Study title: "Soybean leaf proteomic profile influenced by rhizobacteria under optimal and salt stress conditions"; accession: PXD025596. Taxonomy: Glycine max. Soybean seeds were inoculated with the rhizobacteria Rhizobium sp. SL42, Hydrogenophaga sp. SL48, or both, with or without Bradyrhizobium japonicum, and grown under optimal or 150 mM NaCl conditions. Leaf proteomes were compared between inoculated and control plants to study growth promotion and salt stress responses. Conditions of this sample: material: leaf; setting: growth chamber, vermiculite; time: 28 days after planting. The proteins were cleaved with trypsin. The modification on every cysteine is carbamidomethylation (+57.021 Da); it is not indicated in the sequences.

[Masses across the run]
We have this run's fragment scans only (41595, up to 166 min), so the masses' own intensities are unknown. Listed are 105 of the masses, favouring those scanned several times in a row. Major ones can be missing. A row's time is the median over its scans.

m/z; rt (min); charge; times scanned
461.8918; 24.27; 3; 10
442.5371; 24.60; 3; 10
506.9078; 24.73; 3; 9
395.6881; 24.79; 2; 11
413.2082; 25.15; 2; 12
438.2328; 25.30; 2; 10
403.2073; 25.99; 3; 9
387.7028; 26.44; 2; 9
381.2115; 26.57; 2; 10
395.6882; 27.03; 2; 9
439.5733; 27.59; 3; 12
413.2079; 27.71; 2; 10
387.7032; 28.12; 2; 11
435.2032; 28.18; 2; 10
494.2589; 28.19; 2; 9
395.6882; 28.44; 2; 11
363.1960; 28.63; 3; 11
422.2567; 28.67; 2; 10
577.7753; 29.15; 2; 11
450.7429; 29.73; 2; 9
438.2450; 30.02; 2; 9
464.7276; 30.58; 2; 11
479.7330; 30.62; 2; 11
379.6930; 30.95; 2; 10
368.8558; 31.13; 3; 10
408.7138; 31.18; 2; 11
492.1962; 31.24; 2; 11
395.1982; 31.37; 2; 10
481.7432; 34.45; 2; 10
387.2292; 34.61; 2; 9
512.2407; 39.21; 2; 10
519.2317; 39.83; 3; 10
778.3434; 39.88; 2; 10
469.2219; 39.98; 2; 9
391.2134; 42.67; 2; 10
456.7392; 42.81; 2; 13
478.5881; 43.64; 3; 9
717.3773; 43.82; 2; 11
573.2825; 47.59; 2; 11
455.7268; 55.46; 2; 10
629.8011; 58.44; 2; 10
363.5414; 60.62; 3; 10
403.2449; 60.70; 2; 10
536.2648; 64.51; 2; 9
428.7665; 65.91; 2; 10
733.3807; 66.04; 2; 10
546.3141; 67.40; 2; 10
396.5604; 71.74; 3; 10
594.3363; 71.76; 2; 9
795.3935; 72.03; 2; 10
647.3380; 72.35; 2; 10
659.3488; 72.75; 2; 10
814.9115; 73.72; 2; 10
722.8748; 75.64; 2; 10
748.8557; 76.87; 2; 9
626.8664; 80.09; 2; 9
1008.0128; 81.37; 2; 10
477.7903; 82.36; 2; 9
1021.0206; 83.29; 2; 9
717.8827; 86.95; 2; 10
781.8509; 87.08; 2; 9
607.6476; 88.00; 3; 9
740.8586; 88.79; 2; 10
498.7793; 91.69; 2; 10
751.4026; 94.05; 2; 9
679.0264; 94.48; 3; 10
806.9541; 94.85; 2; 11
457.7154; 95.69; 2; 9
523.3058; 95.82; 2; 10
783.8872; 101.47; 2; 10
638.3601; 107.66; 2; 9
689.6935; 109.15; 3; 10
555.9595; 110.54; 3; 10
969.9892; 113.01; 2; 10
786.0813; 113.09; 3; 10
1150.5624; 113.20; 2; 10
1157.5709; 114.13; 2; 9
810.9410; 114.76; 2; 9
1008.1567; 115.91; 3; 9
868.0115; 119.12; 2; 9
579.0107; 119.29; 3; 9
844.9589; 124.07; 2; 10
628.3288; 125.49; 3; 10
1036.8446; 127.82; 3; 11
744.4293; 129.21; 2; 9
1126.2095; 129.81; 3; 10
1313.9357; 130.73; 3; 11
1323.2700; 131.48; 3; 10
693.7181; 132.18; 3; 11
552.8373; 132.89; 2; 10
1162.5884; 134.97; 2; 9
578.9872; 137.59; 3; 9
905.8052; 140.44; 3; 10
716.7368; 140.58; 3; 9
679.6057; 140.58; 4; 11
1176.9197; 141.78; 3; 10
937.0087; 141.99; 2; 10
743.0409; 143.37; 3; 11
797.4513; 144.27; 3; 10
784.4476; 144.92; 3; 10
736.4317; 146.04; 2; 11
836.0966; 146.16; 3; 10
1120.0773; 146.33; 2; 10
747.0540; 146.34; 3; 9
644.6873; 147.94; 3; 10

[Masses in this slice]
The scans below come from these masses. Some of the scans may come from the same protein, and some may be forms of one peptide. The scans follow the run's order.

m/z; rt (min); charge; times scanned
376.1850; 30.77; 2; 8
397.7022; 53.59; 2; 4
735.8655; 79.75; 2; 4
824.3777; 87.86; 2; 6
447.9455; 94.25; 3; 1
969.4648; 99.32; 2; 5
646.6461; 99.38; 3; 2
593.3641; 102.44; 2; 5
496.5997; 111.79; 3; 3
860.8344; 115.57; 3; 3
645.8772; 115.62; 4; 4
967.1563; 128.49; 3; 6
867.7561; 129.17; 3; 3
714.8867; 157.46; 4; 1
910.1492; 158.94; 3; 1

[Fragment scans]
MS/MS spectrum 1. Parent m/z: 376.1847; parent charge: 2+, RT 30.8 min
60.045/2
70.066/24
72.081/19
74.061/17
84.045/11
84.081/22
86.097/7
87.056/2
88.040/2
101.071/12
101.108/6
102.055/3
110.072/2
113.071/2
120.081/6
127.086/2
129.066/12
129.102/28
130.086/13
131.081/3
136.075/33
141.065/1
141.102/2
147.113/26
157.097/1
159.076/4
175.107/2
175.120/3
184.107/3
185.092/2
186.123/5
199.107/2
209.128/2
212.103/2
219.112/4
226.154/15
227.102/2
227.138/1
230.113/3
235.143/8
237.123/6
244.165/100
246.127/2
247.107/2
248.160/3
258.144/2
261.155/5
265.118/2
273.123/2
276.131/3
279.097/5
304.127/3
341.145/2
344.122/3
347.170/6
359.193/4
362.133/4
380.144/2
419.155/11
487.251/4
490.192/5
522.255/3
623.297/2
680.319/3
Possible peptides: {"AGTYDPK": 0.99}
Source protein: Malate dehydrogenase (LOC100799793, C6TM03)
Peaks accounted for: imm P at 70.066 | imm T at 74.061 | imm K-NH3 at 84.081 | imm D at 88.040 | a2 at 101.071 | imm K at 101.108 | b2 at 129.066 | y1-H2O at 129.102 | y1-NH3 at 130.086 | internal GT-CO at 131.081 | imm Y at 136.075 | internal GT-H2O at 141.065 | y1 at 147.113 | internal GT at 159.076 | b3-H2O at 212.103 | y2-H2O at 226.154 | y2-NH3 at 227.138 | b3 at 230.113 | internal TY-CO at 237.123 | y2 at 244.165 | internal TY-H2O at 247.107 | internal TY at 265.118 | internal YD at 279.097 | y3 at 359.193 | internal TYD-H2O at 362.133 | internal TYD at 380.144 | b5-H2O at 490.192 | y4 at 522.255 | y5 at 623.297 | y6 at 680.319

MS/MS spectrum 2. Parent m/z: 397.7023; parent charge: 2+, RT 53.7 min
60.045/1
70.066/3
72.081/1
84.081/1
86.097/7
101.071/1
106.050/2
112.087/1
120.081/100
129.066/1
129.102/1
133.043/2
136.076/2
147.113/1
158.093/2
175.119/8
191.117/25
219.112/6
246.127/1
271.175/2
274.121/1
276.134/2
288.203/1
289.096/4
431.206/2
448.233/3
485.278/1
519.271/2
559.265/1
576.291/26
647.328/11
Possible peptides: {"FAGACLR": 0.99}
Source protein: Malate dehydrogenase (LOC100799793, C6TM03)
Peaks accounted for: imm L/I at 86.097 | internal AG-CO at 101.071 | imm R-NH3 at 112.087 | imm F at 120.081 | internal AG at 129.066 | imm C(cam) at 133.043 | y1-NH3 at 158.093 | y1 at 175.119 | a2 at 191.117 | b2 at 219.112 | internal CL-CO at 246.127 | y2-NH3 at 271.175 | internal CL at 274.121 | b3 at 276.134 | y2 at 288.203 | internal GAC at 289.096 | y3-NH3 at 431.206 | y3 at 448.233 | y4 at 519.271 | y5-NH3 at 559.265 | y5 at 576.291 | y6 at 647.328

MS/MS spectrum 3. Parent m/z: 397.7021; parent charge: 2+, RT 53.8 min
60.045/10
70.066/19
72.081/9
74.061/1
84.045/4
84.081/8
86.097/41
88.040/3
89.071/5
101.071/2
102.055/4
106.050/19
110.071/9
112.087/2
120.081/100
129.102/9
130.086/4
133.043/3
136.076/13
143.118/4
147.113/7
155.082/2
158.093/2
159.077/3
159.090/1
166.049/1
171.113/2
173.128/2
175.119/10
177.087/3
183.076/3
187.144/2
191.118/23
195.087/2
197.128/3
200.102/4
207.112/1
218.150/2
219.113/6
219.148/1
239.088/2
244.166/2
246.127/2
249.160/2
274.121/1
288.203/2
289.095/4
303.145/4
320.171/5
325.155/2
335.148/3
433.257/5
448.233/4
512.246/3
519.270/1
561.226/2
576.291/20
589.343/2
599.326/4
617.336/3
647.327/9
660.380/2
The same precursor as scan 2 and at about the same time. Shared peaks include that scan's b2, y1, y2, y3, y4, y5 and y6.
Possible peptides: {"FAGACLR": 0.99}
Source protein: Malate dehydrogenase (LOC100799793, C6TM03)
Peaks accounted for: imm L/I at 86.097 | imm R-NH3 at 112.087 | imm F at 120.081 | imm C(cam) at 133.043 | y1-NH3 at 158.093 | y1 at 175.119 | a2 at 191.118 | internal AGA at 200.102 | b2 at 219.113 | internal CL-CO at 246.127 | internal CL at 274.121 | y2 at 288.203 | internal GAC at 289.095 | y3 at 448.233 | y4 at 519.270 | y5 at 576.291 | y6 at 647.327

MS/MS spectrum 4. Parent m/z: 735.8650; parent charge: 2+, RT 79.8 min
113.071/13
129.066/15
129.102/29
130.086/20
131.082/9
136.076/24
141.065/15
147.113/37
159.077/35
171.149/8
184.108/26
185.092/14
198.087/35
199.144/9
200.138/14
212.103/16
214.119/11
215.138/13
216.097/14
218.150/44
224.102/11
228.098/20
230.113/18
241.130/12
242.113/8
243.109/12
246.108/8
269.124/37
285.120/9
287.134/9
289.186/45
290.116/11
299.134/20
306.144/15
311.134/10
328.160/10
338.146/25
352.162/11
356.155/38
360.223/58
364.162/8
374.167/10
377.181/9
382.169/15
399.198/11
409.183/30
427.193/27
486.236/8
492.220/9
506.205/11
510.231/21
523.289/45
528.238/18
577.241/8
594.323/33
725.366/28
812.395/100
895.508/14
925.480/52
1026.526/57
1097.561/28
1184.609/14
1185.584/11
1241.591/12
Possible peptides: {"AGTGSATLSMAYAAAK": 0.99}
Source protein: Malate dehydrogenase (LOC100799793, C6TM03)
Peaks accounted for: b2 at 129.066 | y1-H2O at 129.102 | y1-NH3 at 130.086 | internal GT-CO at 131.082 | imm Y at 136.076 | internal GT-H2O at 141.065 | y1 at 147.113 | internal GT at 159.077 | internal GTG-H2O at 198.087 | y2-H2O at 200.138 | b3-H2O at 212.103 | internal AAA at 214.119 | internal TL at 215.138 | internal GTG at 216.097 | y2 at 218.150 | internal TGS-H2O at 228.098 | b3 at 230.113 | internal TGS at 246.108 | b4-H2O at 269.124 | b4 at 287.134 | y3 at 289.186 | internal SMA at 290.116 | internal AYA at 306.144 | b5-H2O at 356.155 | y4 at 360.223 | b5 at 374.167 | internal AYAA at 377.181 | b6-H2O at 427.193 | y5 at 523.289 | b7-H2O at 528.238 | y6 at 594.323 | y7 at 725.366 | y8 at 812.395 | y9 at 925.480 | y10 at 1026.526 | y11 at 1097.561

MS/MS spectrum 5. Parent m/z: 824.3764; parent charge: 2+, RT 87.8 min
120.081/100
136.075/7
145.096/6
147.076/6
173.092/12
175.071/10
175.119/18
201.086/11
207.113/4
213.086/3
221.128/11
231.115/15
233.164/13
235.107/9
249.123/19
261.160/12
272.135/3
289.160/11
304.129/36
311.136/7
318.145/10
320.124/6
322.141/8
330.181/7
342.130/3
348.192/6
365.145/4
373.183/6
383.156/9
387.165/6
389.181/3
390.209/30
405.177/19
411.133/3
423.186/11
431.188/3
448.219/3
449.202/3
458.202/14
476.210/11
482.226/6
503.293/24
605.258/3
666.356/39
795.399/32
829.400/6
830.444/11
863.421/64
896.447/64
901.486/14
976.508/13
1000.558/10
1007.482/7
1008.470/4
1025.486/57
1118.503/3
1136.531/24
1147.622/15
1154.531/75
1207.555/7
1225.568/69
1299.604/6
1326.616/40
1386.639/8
Possible peptides: {"SSFTAEETEYLTNR": 0.99}
Source protein: Malate dehydrogenase (LOC100799793, C6TM03)
Peaks accounted for: imm F at 120.081 | imm Y at 136.075 | internal TA-CO at 145.096 | a2 at 147.076 | internal TA at 173.092 | b2 at 175.071 | y1 at 175.119 | internal AE at 201.086 | internal SF-CO at 207.113 | internal FT-CO at 221.128 | internal FT-H2O at 231.115 | internal SF at 235.107 | internal FT at 249.123 | y2-NH3 at 272.135 | y2 at 289.160 | b3-H2O at 304.129 | b3 at 322.141 | y3-NH3 at 373.183 | y3 at 390.209 | b4-H2O at 405.177 | b4 at 423.186 | internal FTAE at 449.202 | b5-H2O at 476.210 | y4 at 503.293 | b6-H2O at 605.258 | y5 at 666.356 | y6 at 795.399 | y7 at 896.447 | y8-H2O at 1007.482 | y8-NH3 at 1008.470 | y8 at 1025.486 | y9-H2O at 1136.531 | y9 at 1154.531 | y10-H2O at 1207.555 | y10 at 1225.568 | y11 at 1326.616

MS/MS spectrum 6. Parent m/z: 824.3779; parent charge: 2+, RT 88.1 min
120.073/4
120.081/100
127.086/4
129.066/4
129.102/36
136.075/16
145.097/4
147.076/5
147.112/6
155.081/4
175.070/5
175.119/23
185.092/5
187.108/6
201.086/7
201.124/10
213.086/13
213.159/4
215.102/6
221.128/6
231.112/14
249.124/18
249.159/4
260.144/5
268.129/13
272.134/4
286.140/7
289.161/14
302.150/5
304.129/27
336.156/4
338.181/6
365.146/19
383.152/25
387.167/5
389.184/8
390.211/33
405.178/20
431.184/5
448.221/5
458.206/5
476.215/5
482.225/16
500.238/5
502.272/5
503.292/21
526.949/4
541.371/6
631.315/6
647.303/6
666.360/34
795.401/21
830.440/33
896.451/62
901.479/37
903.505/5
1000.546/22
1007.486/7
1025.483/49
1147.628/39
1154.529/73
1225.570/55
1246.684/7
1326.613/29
The same precursor as scan 5 and at about the same time. The peaks in common include scan 5's y4, y5, y6, y7, y8, y9, y10 and y11.
Possible peptides: {"SSFTAEETEYLTNR": 0.99}
Source protein: Malate dehydrogenase (LOC100799793, C6TM03)
Peaks accounted for: imm F at 120.081 | imm Y at 136.075 | a2 at 147.076 | b2 at 175.070 | y1 at 175.119 | internal AE at 201.086 | internal FT-CO at 221.128 | internal FT-H2O at 231.112 | internal FT at 249.124 | y2-NH3 at 272.134 | y2 at 289.161 | b3-H2O at 304.129 | internal SFT at 336.156 | y3 at 390.211 | b4-H2O at 405.178 | b5-H2O at 476.215 | y4 at 503.292 | y5 at 666.360 | y6 at 795.401 | y7 at 896.451 | y8-H2O at 1007.486 | y8 at 1025.483 | y9 at 1154.529 | y10 at 1225.570 | y11 at 1326.613

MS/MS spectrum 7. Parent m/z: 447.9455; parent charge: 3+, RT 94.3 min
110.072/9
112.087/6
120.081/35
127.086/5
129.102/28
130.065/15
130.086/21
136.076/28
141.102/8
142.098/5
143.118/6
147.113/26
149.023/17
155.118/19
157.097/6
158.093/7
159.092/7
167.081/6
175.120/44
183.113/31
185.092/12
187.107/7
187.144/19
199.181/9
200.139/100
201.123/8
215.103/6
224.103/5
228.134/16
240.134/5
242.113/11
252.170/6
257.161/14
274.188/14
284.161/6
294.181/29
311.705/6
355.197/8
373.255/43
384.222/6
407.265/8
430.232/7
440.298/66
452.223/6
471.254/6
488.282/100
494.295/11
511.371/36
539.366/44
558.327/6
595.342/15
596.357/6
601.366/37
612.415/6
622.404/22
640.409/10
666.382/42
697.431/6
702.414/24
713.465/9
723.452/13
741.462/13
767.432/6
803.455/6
Possible peptides: {"RLLGVTTLDVVR": 0.99}
Source protein: Malate dehydrogenase (LOC100799793, C6TM03)
Peaks accounted for: imm R-NH3 at 112.087 | b2-NH3(2+) at 127.086 | internal GV-CO at 129.102 | internal GV at 157.097 | y1-NH3 at 158.093 | y1 at 175.120 | internal VT-H2O at 183.113 | internal DV-CO at 187.107 | internal VT at 201.123 | internal DV at 215.103 | y2-NH3 at 257.161 | y2 at 274.188 | b6-H2O(2+) at 311.705 | y3 at 373.255 | b4 at 440.298 | y4-NH3 at 471.254 | y4 at 488.282 | a5 at 511.371 | b5 at 539.366 | y5 at 601.366 | a6 at 612.415 | b6-H2O at 622.404 | b6 at 640.409 | y6 at 702.414 | a7 at 713.465 | b7-H2O at 723.452 | b7 at 741.462 | y7 at 803.455
Probably mixed in: NLATSLFK (2+), giving y1 at 147.113 | b2 at 228.134 | y2 at 294.181 | y3 at 407.265 | y4 at 494.295 | y5 at 595.342 | y6 at 666.382

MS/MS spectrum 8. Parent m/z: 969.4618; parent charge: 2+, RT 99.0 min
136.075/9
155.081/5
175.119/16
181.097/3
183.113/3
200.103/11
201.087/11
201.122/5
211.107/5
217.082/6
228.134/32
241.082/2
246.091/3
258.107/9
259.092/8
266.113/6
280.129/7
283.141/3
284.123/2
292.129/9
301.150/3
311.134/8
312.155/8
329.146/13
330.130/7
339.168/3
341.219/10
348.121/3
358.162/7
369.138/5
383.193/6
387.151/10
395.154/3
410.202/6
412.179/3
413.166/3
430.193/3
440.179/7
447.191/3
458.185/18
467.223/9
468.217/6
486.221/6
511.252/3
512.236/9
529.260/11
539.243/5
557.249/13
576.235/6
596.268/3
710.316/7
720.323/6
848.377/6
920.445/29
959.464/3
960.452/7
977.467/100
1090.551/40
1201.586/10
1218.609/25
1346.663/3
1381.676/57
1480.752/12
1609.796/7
Possible peptides: {"AGAEEVYQLGPLNEYER": 0.99}
Source protein: Malate dehydrogenase (LOC100799793, C6TM03)
Peaks accounted for: imm Y at 136.075 | internal GP at 155.081 | y1 at 175.119 | b3 at 200.103 | internal AE at 201.087 | internal LN at 228.134 | internal EE-H2O at 241.082 | internal GAE at 258.107 | internal EE at 259.092 | internal YQ at 292.129 | a4 at 301.150 | b4-H2O at 311.134 | b4 at 329.146 | internal AEE at 330.130 | internal EEV at 358.162 | internal GAEE at 387.151 | a5 at 430.193 | b5-H2O at 440.179 | b5 at 458.185 | y3 at 467.223 | a6 at 529.260 | b6-H2O at 539.243 | b6 at 557.249 | y4 at 596.268 | y5 at 710.316 | b7 at 720.323 | b8 at 848.377 | y7 at 920.445 | y8-H2O at 959.464 | parent-H2O(2+) at 960.452 | y8 at 977.467 | y9 at 1090.551 | y10-NH3 at 1201.586 | y10 at 1218.609 | y11 at 1381.676 | y12 at 1480.752 | y13 at 1609.796

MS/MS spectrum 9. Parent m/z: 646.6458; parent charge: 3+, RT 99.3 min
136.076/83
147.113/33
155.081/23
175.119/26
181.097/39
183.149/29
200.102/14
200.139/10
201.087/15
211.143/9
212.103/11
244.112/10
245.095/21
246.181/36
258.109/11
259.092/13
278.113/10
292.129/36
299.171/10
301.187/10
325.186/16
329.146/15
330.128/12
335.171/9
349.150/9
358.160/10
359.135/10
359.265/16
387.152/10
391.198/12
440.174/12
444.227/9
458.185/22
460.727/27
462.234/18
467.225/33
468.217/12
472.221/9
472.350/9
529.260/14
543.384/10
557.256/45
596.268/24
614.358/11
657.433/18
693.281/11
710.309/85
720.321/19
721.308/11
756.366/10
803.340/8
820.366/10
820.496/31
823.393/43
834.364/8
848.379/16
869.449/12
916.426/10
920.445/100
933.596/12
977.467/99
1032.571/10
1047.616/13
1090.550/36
The same neutral mass as scan 8, in a different charge state and at about the same time. The peaks in common include that scan's b8, y1, y3, y4, y5, y7, y8 and y9.
Possible peptides: {"AGAEEVYQLGPLNEYER": 0.99}
Source protein: Malate dehydrogenase (LOC100799793, C6TM03)
Peaks accounted for: imm Y at 136.076 | internal GP at 155.081 | y1 at 175.119 | internal PL-CO at 183.149 | b3 at 200.102 | internal AE at 201.087 | internal PL at 211.143 | internal GAE at 258.109 | internal EE at 259.092 | internal YQ at 292.129 | internal QLG at 299.171 | internal PLN at 325.186 | b4 at 329.146 | internal AEE at 330.128 | internal EEV at 358.160 | internal GAEE at 387.152 | internal VYQ at 391.198 | b5-H2O at 440.174 | b5 at 458.185 | y7(2+) at 460.727 | internal YQLG at 462.234 | y3 at 467.225 | a6 at 529.260 | b6 at 557.256 | y4 at 596.268 | y5-NH3 at 693.281 | y5 at 710.309 | b7 at 720.321 | y6 at 823.393 | b8 at 848.379 | y7 at 920.445 | y8 at 977.467 | y9 at 1090.550
Probably mixed in: M(ox)PNIYNALIVK (2+), giving y1 at 147.113 | b2 at 245.095 | y2 at 246.181 | y3 at 359.265 | b4 at 472.221 | y4 at 472.350 | y5 at 543.384 | y6 at 657.433 | b7 at 820.366 | y7 at 820.496 | y9 at 1047.616

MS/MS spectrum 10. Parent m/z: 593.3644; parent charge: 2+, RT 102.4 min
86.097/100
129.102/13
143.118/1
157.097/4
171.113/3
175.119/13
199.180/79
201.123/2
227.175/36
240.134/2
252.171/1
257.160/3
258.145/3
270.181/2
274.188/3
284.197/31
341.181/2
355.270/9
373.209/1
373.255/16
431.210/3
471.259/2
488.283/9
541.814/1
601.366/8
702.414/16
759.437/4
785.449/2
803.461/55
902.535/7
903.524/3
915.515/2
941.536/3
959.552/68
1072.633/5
Compared with scan 7, the neutral mass is about 156.10 Da lighter. Shared peaks include scan 7's y1, y2, y3, y4, y5, y6 and y7. Shifted by that mass: that scan's b4 to 284.197 (b3 here).
Possible peptides: {"LLGVTTLDVVR": 0.99}
Source protein: Malate dehydrogenase (LOC100799793, C6TM03)
Peaks accounted for: imm L/I at 86.097 | internal GV-CO at 129.102 | internal LG-CO at 143.118 | internal GV at 157.097 | internal LG at 171.113 | y1 at 175.119 | a2 at 199.180 | internal VT at 201.123 | b2 at 227.175 | internal GVT-H2O at 240.134 | y2-NH3 at 257.160 | internal GVT at 258.145 | internal LGV at 270.181 | y2 at 274.188 | b3 at 284.197 | y3 at 373.255 | internal TTLD at 431.210 | y4-NH3 at 471.259 | y4 at 488.283 | y5 at 601.366 | y6 at 702.414 | y7-H2O at 785.449 | y7 at 803.461 | y8 at 902.535 | y9-H2O at 941.536 | y9 at 959.552 | y10 at 1072.633

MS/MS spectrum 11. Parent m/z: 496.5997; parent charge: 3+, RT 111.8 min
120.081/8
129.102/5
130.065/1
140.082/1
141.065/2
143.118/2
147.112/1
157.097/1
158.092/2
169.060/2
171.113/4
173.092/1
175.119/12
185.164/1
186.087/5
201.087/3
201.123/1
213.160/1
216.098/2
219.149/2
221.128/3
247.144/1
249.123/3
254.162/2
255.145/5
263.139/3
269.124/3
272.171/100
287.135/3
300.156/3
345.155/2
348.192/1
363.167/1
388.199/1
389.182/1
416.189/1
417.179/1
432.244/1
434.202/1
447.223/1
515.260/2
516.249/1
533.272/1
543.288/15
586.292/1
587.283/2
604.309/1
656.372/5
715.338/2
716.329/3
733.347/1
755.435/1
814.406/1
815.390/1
Possible peptides: {"ANTFVAEVLGVDPR": 0.99}
Source protein: Malate dehydrogenase (LOC100799793, C6TM03)
Peaks accounted for: imm F at 120.081 | internal GV-CO at 129.102 | internal VA-CO at 143.118 | internal GV at 157.097 | a2 at 158.092 | b2-NH3 at 169.060 | internal VA at 171.113 | internal AE-CO at 173.092 | y1 at 175.119 | internal VL-CO at 185.164 | b2 at 186.087 | internal AE at 201.087 | internal VL at 213.160 | internal NT at 216.098 | internal FV-CO at 219.149 | internal TF-CO at 221.128 | internal FV at 247.144 | internal TF at 249.123 | y2-H2O at 254.162 | y2-NH3 at 255.145 | y5-H2O(2+) at 263.139 | b3-H2O at 269.124 | y2 at 272.171 | b3 at 287.135 | internal VAE at 300.156 | internal NTF-H2O at 345.155 | internal TFV at 348.192 | internal NTF at 363.167 | b4-H2O at 416.189 | b4-NH3 at 417.179 | b4 at 434.202 | internal FVAE at 447.223 | b5-H2O at 515.260 | b5-NH3 at 516.249 | b5 at 533.272 | y5 at 543.288 | b6-H2O at 586.292 | b6-NH3 at 587.283 | b6 at 604.309 | y6 at 656.372 | b7-H2O at 715.338 | b7-NH3 at 716.329 | b7 at 733.347 | y7 at 755.435 | b8-H2O at 814.406 | b8-NH3 at 815.390

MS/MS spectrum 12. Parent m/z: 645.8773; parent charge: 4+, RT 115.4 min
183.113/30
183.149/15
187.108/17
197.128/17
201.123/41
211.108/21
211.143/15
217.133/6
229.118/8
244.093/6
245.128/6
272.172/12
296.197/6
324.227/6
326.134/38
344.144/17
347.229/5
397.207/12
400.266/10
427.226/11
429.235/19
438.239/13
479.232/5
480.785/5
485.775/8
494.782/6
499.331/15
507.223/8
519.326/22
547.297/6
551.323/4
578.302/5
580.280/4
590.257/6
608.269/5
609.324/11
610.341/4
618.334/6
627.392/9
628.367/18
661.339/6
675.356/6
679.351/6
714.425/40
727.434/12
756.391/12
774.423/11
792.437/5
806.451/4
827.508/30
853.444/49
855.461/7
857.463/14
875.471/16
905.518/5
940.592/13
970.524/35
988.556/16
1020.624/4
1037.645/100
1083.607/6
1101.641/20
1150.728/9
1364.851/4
Possible peptides: {"EVDVPVVGGHAGVTILPLLSQVKPR": 0.99}
Source protein: Malate dehydrogenase (LOC100799793, C6TM03)
Peaks accounted for: internal LP-CO at 183.149 | internal VP at 197.128 | a2 at 201.123 | b2-H2O at 211.108 | internal LP at 211.143 | b2 at 229.118 | y2 at 272.172 | internal VPV at 296.197 | internal ILP at 324.227 | b3-H2O at 326.134 | b3 at 344.144 | y3 at 400.266 | y4 at 499.331 | y9(2+) at 519.326 | internal PVVGGH at 547.297 | y5 at 627.392 | y6 at 714.425 | y7 at 827.508 | y8 at 940.592 | y9-NH3 at 1020.624 | y9 at 1037.645 | y10 at 1150.728 | y12 at 1364.851
Probably mixed in: KLGTVEVQDLPFFDTVK (3+), giving y3 at 347.229 | y5 at 609.324 | b6 at 628.367 | b7 at 727.434 | y6 at 756.391 | y7 at 853.444 | b9 at 970.524 | b10 at 1083.607

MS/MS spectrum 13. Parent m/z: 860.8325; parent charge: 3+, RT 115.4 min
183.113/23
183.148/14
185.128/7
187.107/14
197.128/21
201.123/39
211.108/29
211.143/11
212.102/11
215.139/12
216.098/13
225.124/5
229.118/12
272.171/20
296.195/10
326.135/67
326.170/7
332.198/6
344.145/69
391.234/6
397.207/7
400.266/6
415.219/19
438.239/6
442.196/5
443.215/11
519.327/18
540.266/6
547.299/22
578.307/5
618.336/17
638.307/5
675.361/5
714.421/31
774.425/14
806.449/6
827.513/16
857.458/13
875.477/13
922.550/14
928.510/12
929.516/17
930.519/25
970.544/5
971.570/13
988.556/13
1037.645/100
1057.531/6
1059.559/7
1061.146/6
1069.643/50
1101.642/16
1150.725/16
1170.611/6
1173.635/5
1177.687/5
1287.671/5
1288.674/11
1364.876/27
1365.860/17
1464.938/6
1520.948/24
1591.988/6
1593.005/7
Same neutral mass as scan 12, at another charge and at about the same time. Shared peaks include that scan's b3, y2, y3, y6, y7, y9, y9(2+) and y10.
Possible peptides: {"EVDVPVVGGHAGVTILPLLSQVKPR": 0.99}
Source protein: Malate dehydrogenase (LOC100799793, C6TM03)
Peaks accounted for: internal LP-CO at 183.148 | internal VP at 197.128 | a2 at 201.123 | b2-H2O at 211.108 | internal LP at 211.143 | internal TI at 215.139 | internal SQ at 216.098 | b2 at 229.118 | y2 at 272.171 | internal VPV at 296.195 | b3-H2O at 326.135 | b3 at 344.145 | y3 at 400.266 | a4 at 415.219 | b4 at 443.215 | y9(2+) at 519.327 | b5 at 540.266 | internal PVVGGH at 547.299 | y6 at 714.421 | y7 at 827.513 | y9 at 1037.645 | y21(2+) at 1069.643 | y10 at 1150.725 | y14 at 1520.948 | y15 at 1591.988 | y15 isotope at 1593.005

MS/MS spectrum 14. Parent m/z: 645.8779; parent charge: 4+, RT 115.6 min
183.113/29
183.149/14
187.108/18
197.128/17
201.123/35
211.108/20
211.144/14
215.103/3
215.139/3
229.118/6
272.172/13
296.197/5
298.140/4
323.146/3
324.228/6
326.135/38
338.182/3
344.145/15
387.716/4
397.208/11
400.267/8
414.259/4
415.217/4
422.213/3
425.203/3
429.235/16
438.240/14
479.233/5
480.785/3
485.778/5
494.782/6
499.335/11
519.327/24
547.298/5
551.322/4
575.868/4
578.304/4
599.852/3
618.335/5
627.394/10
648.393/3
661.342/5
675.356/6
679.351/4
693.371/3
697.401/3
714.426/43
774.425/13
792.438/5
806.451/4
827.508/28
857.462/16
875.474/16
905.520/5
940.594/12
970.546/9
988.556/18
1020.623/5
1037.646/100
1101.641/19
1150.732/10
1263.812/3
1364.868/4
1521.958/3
Same precursor as scan 12 and at about the same time. Shared peaks include that scan's y5, y6, y7, y8, y9, y9(2+), y10 and y12.
Possible peptides: {"EVDVPVVGGHAGVTILPLLSQVKPR": 0.99}
Source protein: Malate dehydrogenase (LOC100799793, C6TM03)
Peaks accounted for: internal LP-CO at 183.149 | internal VD-CO at 187.108 | internal VP at 197.128 | a2 at 201.123 | b2-H2O at 211.108 | internal LP at 211.144 | internal VD at 215.103 | internal TI at 215.139 | b2 at 229.118 | y2 at 272.172 | internal VPV at 296.197 | internal GGHA at 323.146 | internal ILP at 324.228 | b3-H2O at 326.135 | b3 at 344.145 | y3 at 400.267 | y7(2+) at 414.259 | b4-H2O at 425.203 | y4 at 499.335 | y9(2+) at 519.327 | internal PVVGGH at 547.298 | y10(2+) at 575.868 | y5 at 627.394 | y6-NH3 at 697.401 | y6 at 714.426 | y7 at 827.508 | y8 at 940.594 | y9-NH3 at 1020.623 | y9 at 1037.646 | y10 at 1150.732 | y11 at 1263.812 | y12 at 1364.868

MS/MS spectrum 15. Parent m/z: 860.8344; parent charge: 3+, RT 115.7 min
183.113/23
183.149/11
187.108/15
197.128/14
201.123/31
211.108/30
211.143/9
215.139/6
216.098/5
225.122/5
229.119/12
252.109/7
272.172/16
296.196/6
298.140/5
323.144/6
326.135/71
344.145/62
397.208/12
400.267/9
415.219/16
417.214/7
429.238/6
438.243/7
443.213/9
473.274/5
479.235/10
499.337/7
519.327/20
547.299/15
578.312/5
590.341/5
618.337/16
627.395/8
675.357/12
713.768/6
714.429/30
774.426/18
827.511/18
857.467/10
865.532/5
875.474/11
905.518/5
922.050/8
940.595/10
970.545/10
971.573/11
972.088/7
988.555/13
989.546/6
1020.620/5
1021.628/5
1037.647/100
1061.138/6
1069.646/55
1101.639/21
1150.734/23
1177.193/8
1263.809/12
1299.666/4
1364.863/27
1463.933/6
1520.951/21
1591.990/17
Same neutral mass as scan 14, in a different charge state and at about the same time. The peaks in common include scan 14's y6, y7, y8, y9, y9(2+), y10, y11 and y12.
Possible peptides: {"EVDVPVVGGHAGVTILPLLSQVKPR": 0.99}
Source protein: Malate dehydrogenase (LOC100799793, C6TM03)
Peaks accounted for: internal LP-CO at 183.149 | internal VP at 197.128 | a2 at 201.123 | b2-H2O at 211.108 | internal LP at 211.143 | internal TI at 215.139 | internal SQ at 216.098 | b2 at 229.119 | internal GGH at 252.109 | y2 at 272.172 | internal VPV at 296.196 | internal GGHA at 323.144 | b3-H2O at 326.135 | b3 at 344.145 | y3 at 400.267 | a4 at 415.219 | b4 at 443.213 | y4 at 499.337 | y9(2+) at 519.327 | internal PVVGGH at 547.299 | y5 at 627.395 | y6 at 714.429 | y7 at 827.511 | y18(2+) at 922.050 | y8 at 940.595 | y9-NH3 at 1020.620 | y9-NH3 isotope at 1021.628 | y9 at 1037.647 | y21-NH3(2+) at 1061.138 | y21(2+) at 1069.646 | y10 at 1150.734 | y11 at 1263.809 | b14-H2O at 1299.666 | y12 at 1364.863 | y13 at 1463.933 | y14 at 1520.951 | y15 at 1591.990

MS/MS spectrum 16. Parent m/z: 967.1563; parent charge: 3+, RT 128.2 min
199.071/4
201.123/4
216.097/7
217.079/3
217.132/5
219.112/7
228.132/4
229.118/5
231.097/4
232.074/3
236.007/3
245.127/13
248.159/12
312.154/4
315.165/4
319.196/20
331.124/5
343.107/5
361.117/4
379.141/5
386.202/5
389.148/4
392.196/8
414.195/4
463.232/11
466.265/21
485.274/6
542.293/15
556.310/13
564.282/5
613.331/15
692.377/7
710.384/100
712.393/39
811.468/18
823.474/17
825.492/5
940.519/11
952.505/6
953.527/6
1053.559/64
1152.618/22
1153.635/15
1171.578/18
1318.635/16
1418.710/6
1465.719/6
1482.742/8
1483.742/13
Possible peptides: {"GLKGEAGVVECAFVDSQVTELPFFATK": 0.99}
Source protein: Malate dehydrogenase (LOC100799793, C6TM03)
Peaks accounted for: internal VT at 201.123 | internal SQ at 216.097 | internal PF-CO at 217.132 | internal AF at 219.112 | internal QV at 228.132 | internal VE at 229.118 | internal TE at 231.097 | internal CA at 232.074 | internal PF at 245.127 | y2 at 248.159 | internal KGE at 315.165 | y3 at 319.196 | internal DSQ at 331.124 | internal ECA-H2O at 343.107 | internal ECA at 361.117 | internal CAF at 379.141 | internal KGEA at 386.202 | internal VEC at 389.148 | internal PFF at 392.196 | internal PFFA at 463.232 | y4 at 466.265 | b5 at 485.274 | b6 at 556.310 | internal PFFAT at 564.282 | b7 at 613.331 | y6-H2O at 692.377 | y6 at 710.384 | b8 at 712.393 | b9 at 811.468 | y7 at 823.474 | b10 at 940.519 | y8 at 952.505 | y9 at 1053.559 | y10 at 1152.618 | b12 at 1171.578 | b13 at 1318.635 | y13-NH3 at 1465.719 | y13 at 1482.742 | y13 isotope at 1483.742

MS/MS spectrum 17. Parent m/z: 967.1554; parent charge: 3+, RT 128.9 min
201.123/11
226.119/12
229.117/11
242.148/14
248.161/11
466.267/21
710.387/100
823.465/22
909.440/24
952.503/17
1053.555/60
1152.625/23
Same precursor as scan 16. Shared peaks include that scan's y2, y4, y6, y7, y8, y9 and y10.
Possible peptides: {"GLKGEAGVVECAFVDSQVTELPFFATK": 0.90}
Source protein: Malate dehydrogenase (LOC100799793, C6TM03)
Peaks accounted for: internal VT at 201.123 | internal VE at 229.117 | y2 at 248.161 | y4 at 466.267 | y6 at 710.387 | y7 at 823.465 | y8 at 952.503 | y9 at 1053.555 | y10 at 1152.625

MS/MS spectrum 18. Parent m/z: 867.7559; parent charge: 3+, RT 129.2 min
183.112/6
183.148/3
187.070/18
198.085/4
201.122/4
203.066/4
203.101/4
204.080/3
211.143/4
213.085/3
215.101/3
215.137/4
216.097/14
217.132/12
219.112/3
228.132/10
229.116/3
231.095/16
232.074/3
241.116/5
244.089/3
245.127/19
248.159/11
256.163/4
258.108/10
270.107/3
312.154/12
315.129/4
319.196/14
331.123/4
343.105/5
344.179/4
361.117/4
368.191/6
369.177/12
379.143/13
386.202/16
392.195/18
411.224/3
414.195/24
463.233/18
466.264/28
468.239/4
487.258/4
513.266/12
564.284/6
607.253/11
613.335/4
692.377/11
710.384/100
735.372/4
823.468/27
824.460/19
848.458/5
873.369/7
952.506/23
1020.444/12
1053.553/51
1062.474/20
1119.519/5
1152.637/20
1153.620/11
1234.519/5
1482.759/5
Relative to scan 17, the neutral mass is about 298.20 Da lighter. Recurring here: scan 17's y2, y4, y6, y7, y8, y9 and y10.
Possible peptides: {"GEAGVVECAFVDSQVTELPFFATK": 0.99}
Source protein: Malate dehydrogenase (LOC100799793, C6TM03)
Peaks accounted for: internal VT-H2O at 183.112 | internal LP-CO at 183.148 | b2 at 187.070 | internal SQ-H2O at 198.085 | internal VT at 201.122 | internal DS at 203.066 | internal TE-CO at 203.101 | internal CA-CO at 204.080 | internal LP at 211.143 | internal TE-H2O at 213.085 | internal VD at 215.101 | internal SQ at 216.097 | internal PF-CO at 217.132 | internal AF at 219.112 | internal QV at 228.132 | internal VE at 229.116 | internal TE at 231.095 | internal CA at 232.074 | internal PF at 245.127 | y2 at 248.159 | internal GVV at 256.163 | b3 at 258.108 | b4 at 315.129 | y3 at 319.196 | internal DSQ at 331.123 | internal ECA-H2O at 343.105 | internal TEL at 344.179 | internal ECA at 361.117 | internal CAF at 379.143 | a5 at 386.202 | internal PFF at 392.195 | b5 at 414.195 | internal PFFA at 463.233 | y4 at 466.264 | y8-NH3(2+) at 468.239 | b6 at 513.266 | y5 at 613.335 | y6-H2O at 692.377 | y6 at 710.384 | y7 at 823.468 | b9 at 873.369 | y8 at 952.506 | b10 at 1020.444 | y9 at 1053.553 | b11 at 1119.519 | y10 at 1152.637 | b12 at 1234.519 | y13 at 1482.759

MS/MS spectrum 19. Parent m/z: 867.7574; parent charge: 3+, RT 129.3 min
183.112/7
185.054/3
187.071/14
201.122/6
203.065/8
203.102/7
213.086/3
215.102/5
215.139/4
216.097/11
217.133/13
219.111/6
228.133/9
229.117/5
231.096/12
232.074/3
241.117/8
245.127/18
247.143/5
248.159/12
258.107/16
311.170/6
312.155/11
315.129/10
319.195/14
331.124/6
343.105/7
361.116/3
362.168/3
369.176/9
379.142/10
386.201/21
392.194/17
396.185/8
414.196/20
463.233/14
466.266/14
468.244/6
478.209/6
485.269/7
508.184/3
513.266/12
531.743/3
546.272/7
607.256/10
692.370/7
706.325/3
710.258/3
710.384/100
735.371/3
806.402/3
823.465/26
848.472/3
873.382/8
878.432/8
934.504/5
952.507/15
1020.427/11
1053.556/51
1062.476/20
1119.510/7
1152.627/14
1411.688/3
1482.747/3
Same precursor as scan 18 and at about the same time. Recurring here: that scan's y3, y4, y6, y7, y8, y9, y10 and y13.
Possible peptides: {"GEAGVVECAFVDSQVTELPFFATK": 0.99}
Source protein: Malate dehydrogenase (LOC100799793, C6TM03)
Peaks accounted for: internal VT-H2O at 183.112 | internal DS-H2O at 185.054 | b2 at 187.071 | internal VT at 201.122 | internal DS at 203.065 | internal TE-CO at 203.102 | internal TE-H2O at 213.086 | internal VD at 215.102 | internal SQ at 216.097 | internal PF-CO at 217.133 | internal AF at 219.111 | internal QV at 228.133 | internal VE at 229.117 | internal TE at 231.096 | internal CA at 232.074 | internal PF at 245.127 | internal FV at 247.143 | y2 at 248.159 | b3 at 258.107 | b4 at 315.129 | y3 at 319.195 | internal DSQ at 331.124 | internal ECA-H2O at 343.105 | internal ECA at 361.116 | internal FVD at 362.168 | internal CAF at 379.142 | a5 at 386.201 | internal PFF at 392.194 | b5-H2O at 396.185 | b5 at 414.196 | internal PFFA at 463.233 | y4 at 466.266 | y8-NH3(2+) at 468.244 | internal CAFV at 478.209 | a6 at 485.269 | internal ECAF at 508.184 | b6 at 513.266 | y6-H2O at 692.370 | y6 at 710.384 | y7 at 823.465 | b9 at 873.382 | y8-H2O at 934.504 | y8 at 952.507 | b10 at 1020.427 | y9 at 1053.556 | b11 at 1119.510 | y10 at 1152.627 | y13 at 1482.747

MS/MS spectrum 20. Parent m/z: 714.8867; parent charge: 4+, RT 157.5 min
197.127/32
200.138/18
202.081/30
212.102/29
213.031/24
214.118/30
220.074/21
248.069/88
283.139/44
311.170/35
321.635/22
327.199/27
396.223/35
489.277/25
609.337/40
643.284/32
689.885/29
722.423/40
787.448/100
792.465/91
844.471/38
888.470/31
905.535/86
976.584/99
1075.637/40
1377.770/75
Possible peptides: {"SCPNAIVNLISNPVNSTVAIAAEVFKK": 0.90}
Source protein: Malate dehydrogenase (LOC100799793, C6TM03)
Peaks accounted for: internal PV at 197.127 | internal SN at 202.081 | internal PN at 212.102 | internal VN at 214.118 | a2 at 220.074 | b2 at 248.069 | internal PNA at 283.139 | internal NPV at 311.170 | internal IVN at 327.199 | internal PNAI at 396.223 | internal PNAIVN at 609.337 | b6 at 643.284 | y15(2+) at 787.448 | y7 at 792.465 | y16(2+) at 844.471 | y8 at 905.535 | y9 at 976.584 | y13 at 1377.770

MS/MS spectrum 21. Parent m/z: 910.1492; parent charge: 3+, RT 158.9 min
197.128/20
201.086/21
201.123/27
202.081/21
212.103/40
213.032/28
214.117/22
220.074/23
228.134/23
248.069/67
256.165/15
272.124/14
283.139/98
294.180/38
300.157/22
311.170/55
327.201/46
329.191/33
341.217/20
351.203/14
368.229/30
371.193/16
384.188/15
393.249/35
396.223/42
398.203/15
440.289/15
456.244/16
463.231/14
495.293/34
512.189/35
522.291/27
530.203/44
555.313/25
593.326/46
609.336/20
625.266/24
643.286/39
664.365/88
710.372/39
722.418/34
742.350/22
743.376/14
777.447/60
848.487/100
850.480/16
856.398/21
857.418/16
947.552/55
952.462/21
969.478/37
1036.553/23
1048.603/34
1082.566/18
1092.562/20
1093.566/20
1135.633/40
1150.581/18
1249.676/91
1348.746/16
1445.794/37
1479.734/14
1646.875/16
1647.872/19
Against scan 20, this peptide measures about 128.09 Da lighter. Recurring here: that scan's b2 and b6. Shifted by that mass: scan 20's y7 to 664.365 (y6 here), y8 to 777.447 (y7 here), y9 to 848.487 (y8 here), y13 to 1249.676 (y12 here).
Possible peptides: {"SCPNAIVNLISNPVNSTVAIAAEVFK": 0.99}
Source protein: Malate dehydrogenase (LOC100799793, C6TM03)
Peaks accounted for: y3(2+) at 197.128 | internal AE at 201.086 | internal IS at 201.123 | internal SN at 202.081 | internal PN at 212.103 | internal VN at 214.117 | a2 at 220.074 | internal NL at 228.134 | b2 at 248.069 | internal AIA at 256.165 | internal AAE at 272.124 | internal PNA at 283.139 | y2 at 294.180 | internal AEV at 300.157 | internal NPV at 311.170 | internal IVN at 327.201 | internal NLI at 341.217 | internal AAEV at 371.193 | y3 at 393.249 | internal PNAI at 396.223 | internal SNPV at 398.203 | internal IVNL at 440.289 | internal PNAIV at 495.293 | b5-H2O at 512.189 | y4 at 522.291 | b5 at 530.203 | y5 at 593.326 | internal PNAIVN at 609.336 | b6 at 643.286 | y6 at 664.365 | b7 at 742.350 | y7 at 777.447 | y8 at 848.487 | b8 at 856.398 | y9 at 947.552 | b9-NH3 at 952.462 | b9 at 969.478 | y10 at 1048.603 | b10 at 1082.566 | y11 at 1135.633 | y12 at 1249.676 | y13 at 1348.746 | y14 at 1445.794 | y16 at 1646.875 | y16 isotope at 1647.872

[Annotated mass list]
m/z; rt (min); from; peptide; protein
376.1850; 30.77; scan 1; AGTYDPK; Malate dehydrogenase (C6TM03)
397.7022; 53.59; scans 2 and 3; FAGACLR; Malate dehydrogenase (C6TM03)
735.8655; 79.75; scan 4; AGTGSATLSMAYAAAK; Malate dehydrogenase (C6TM03)
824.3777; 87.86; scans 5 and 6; SSFTAEETEYLTNR; Malate dehydrogenase (C6TM03)
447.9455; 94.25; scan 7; RLLGVTTLDVVR; Malate dehydrogenase (C6TM03)
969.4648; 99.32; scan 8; AGAEEVYQLGPLNEYER; Malate dehydrogenase (C6TM03)
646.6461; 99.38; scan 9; AGAEEVYQLGPLNEYER; Malate dehydrogenase (C6TM03)
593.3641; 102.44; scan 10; LLGVTTLDVVR; Malate dehydrogenase (C6TM03)
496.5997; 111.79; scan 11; ANTFVAEVLGVDPR; Malate dehydrogenase (C6TM03)
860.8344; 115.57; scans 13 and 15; EVDVPVVGGHAGVTILPLLSQVKPR; Malate dehydrogenase (C6TM03)
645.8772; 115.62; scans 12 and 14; EVDVPVVGGHAGVTILPLLSQVKPR; Malate dehydrogenase (C6TM03)
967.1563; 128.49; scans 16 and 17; GLKGEAGVVECAFVDSQVTELPFFATK; Malate dehydrogenase (C6TM03)
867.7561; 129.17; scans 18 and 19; GEAGVVECAFVDSQVTELPFFATK; Malate dehydrogenase (C6TM03)
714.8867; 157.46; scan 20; SCPNAIVNLISNPVNSTVAIAAEVFKK; Malate dehydrogenase (C6TM03)
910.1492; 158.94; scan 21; SCPNAIVNLISNPVNSTVAIAAEVFK; Malate dehydrogenase (C6TM03)

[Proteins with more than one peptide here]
- Scans 1, 2, 3, 4, 5, 6, 7, 8, 9, 10, 11, 12, 13, 14, 15, 16, 17, 18, 19, 20 and 21: 13 peptides of Malate dehydrogenase (LOC100799793, C6TM03). These scans cover residues 151-249, 262-311 and 317-333 of its 356 residues.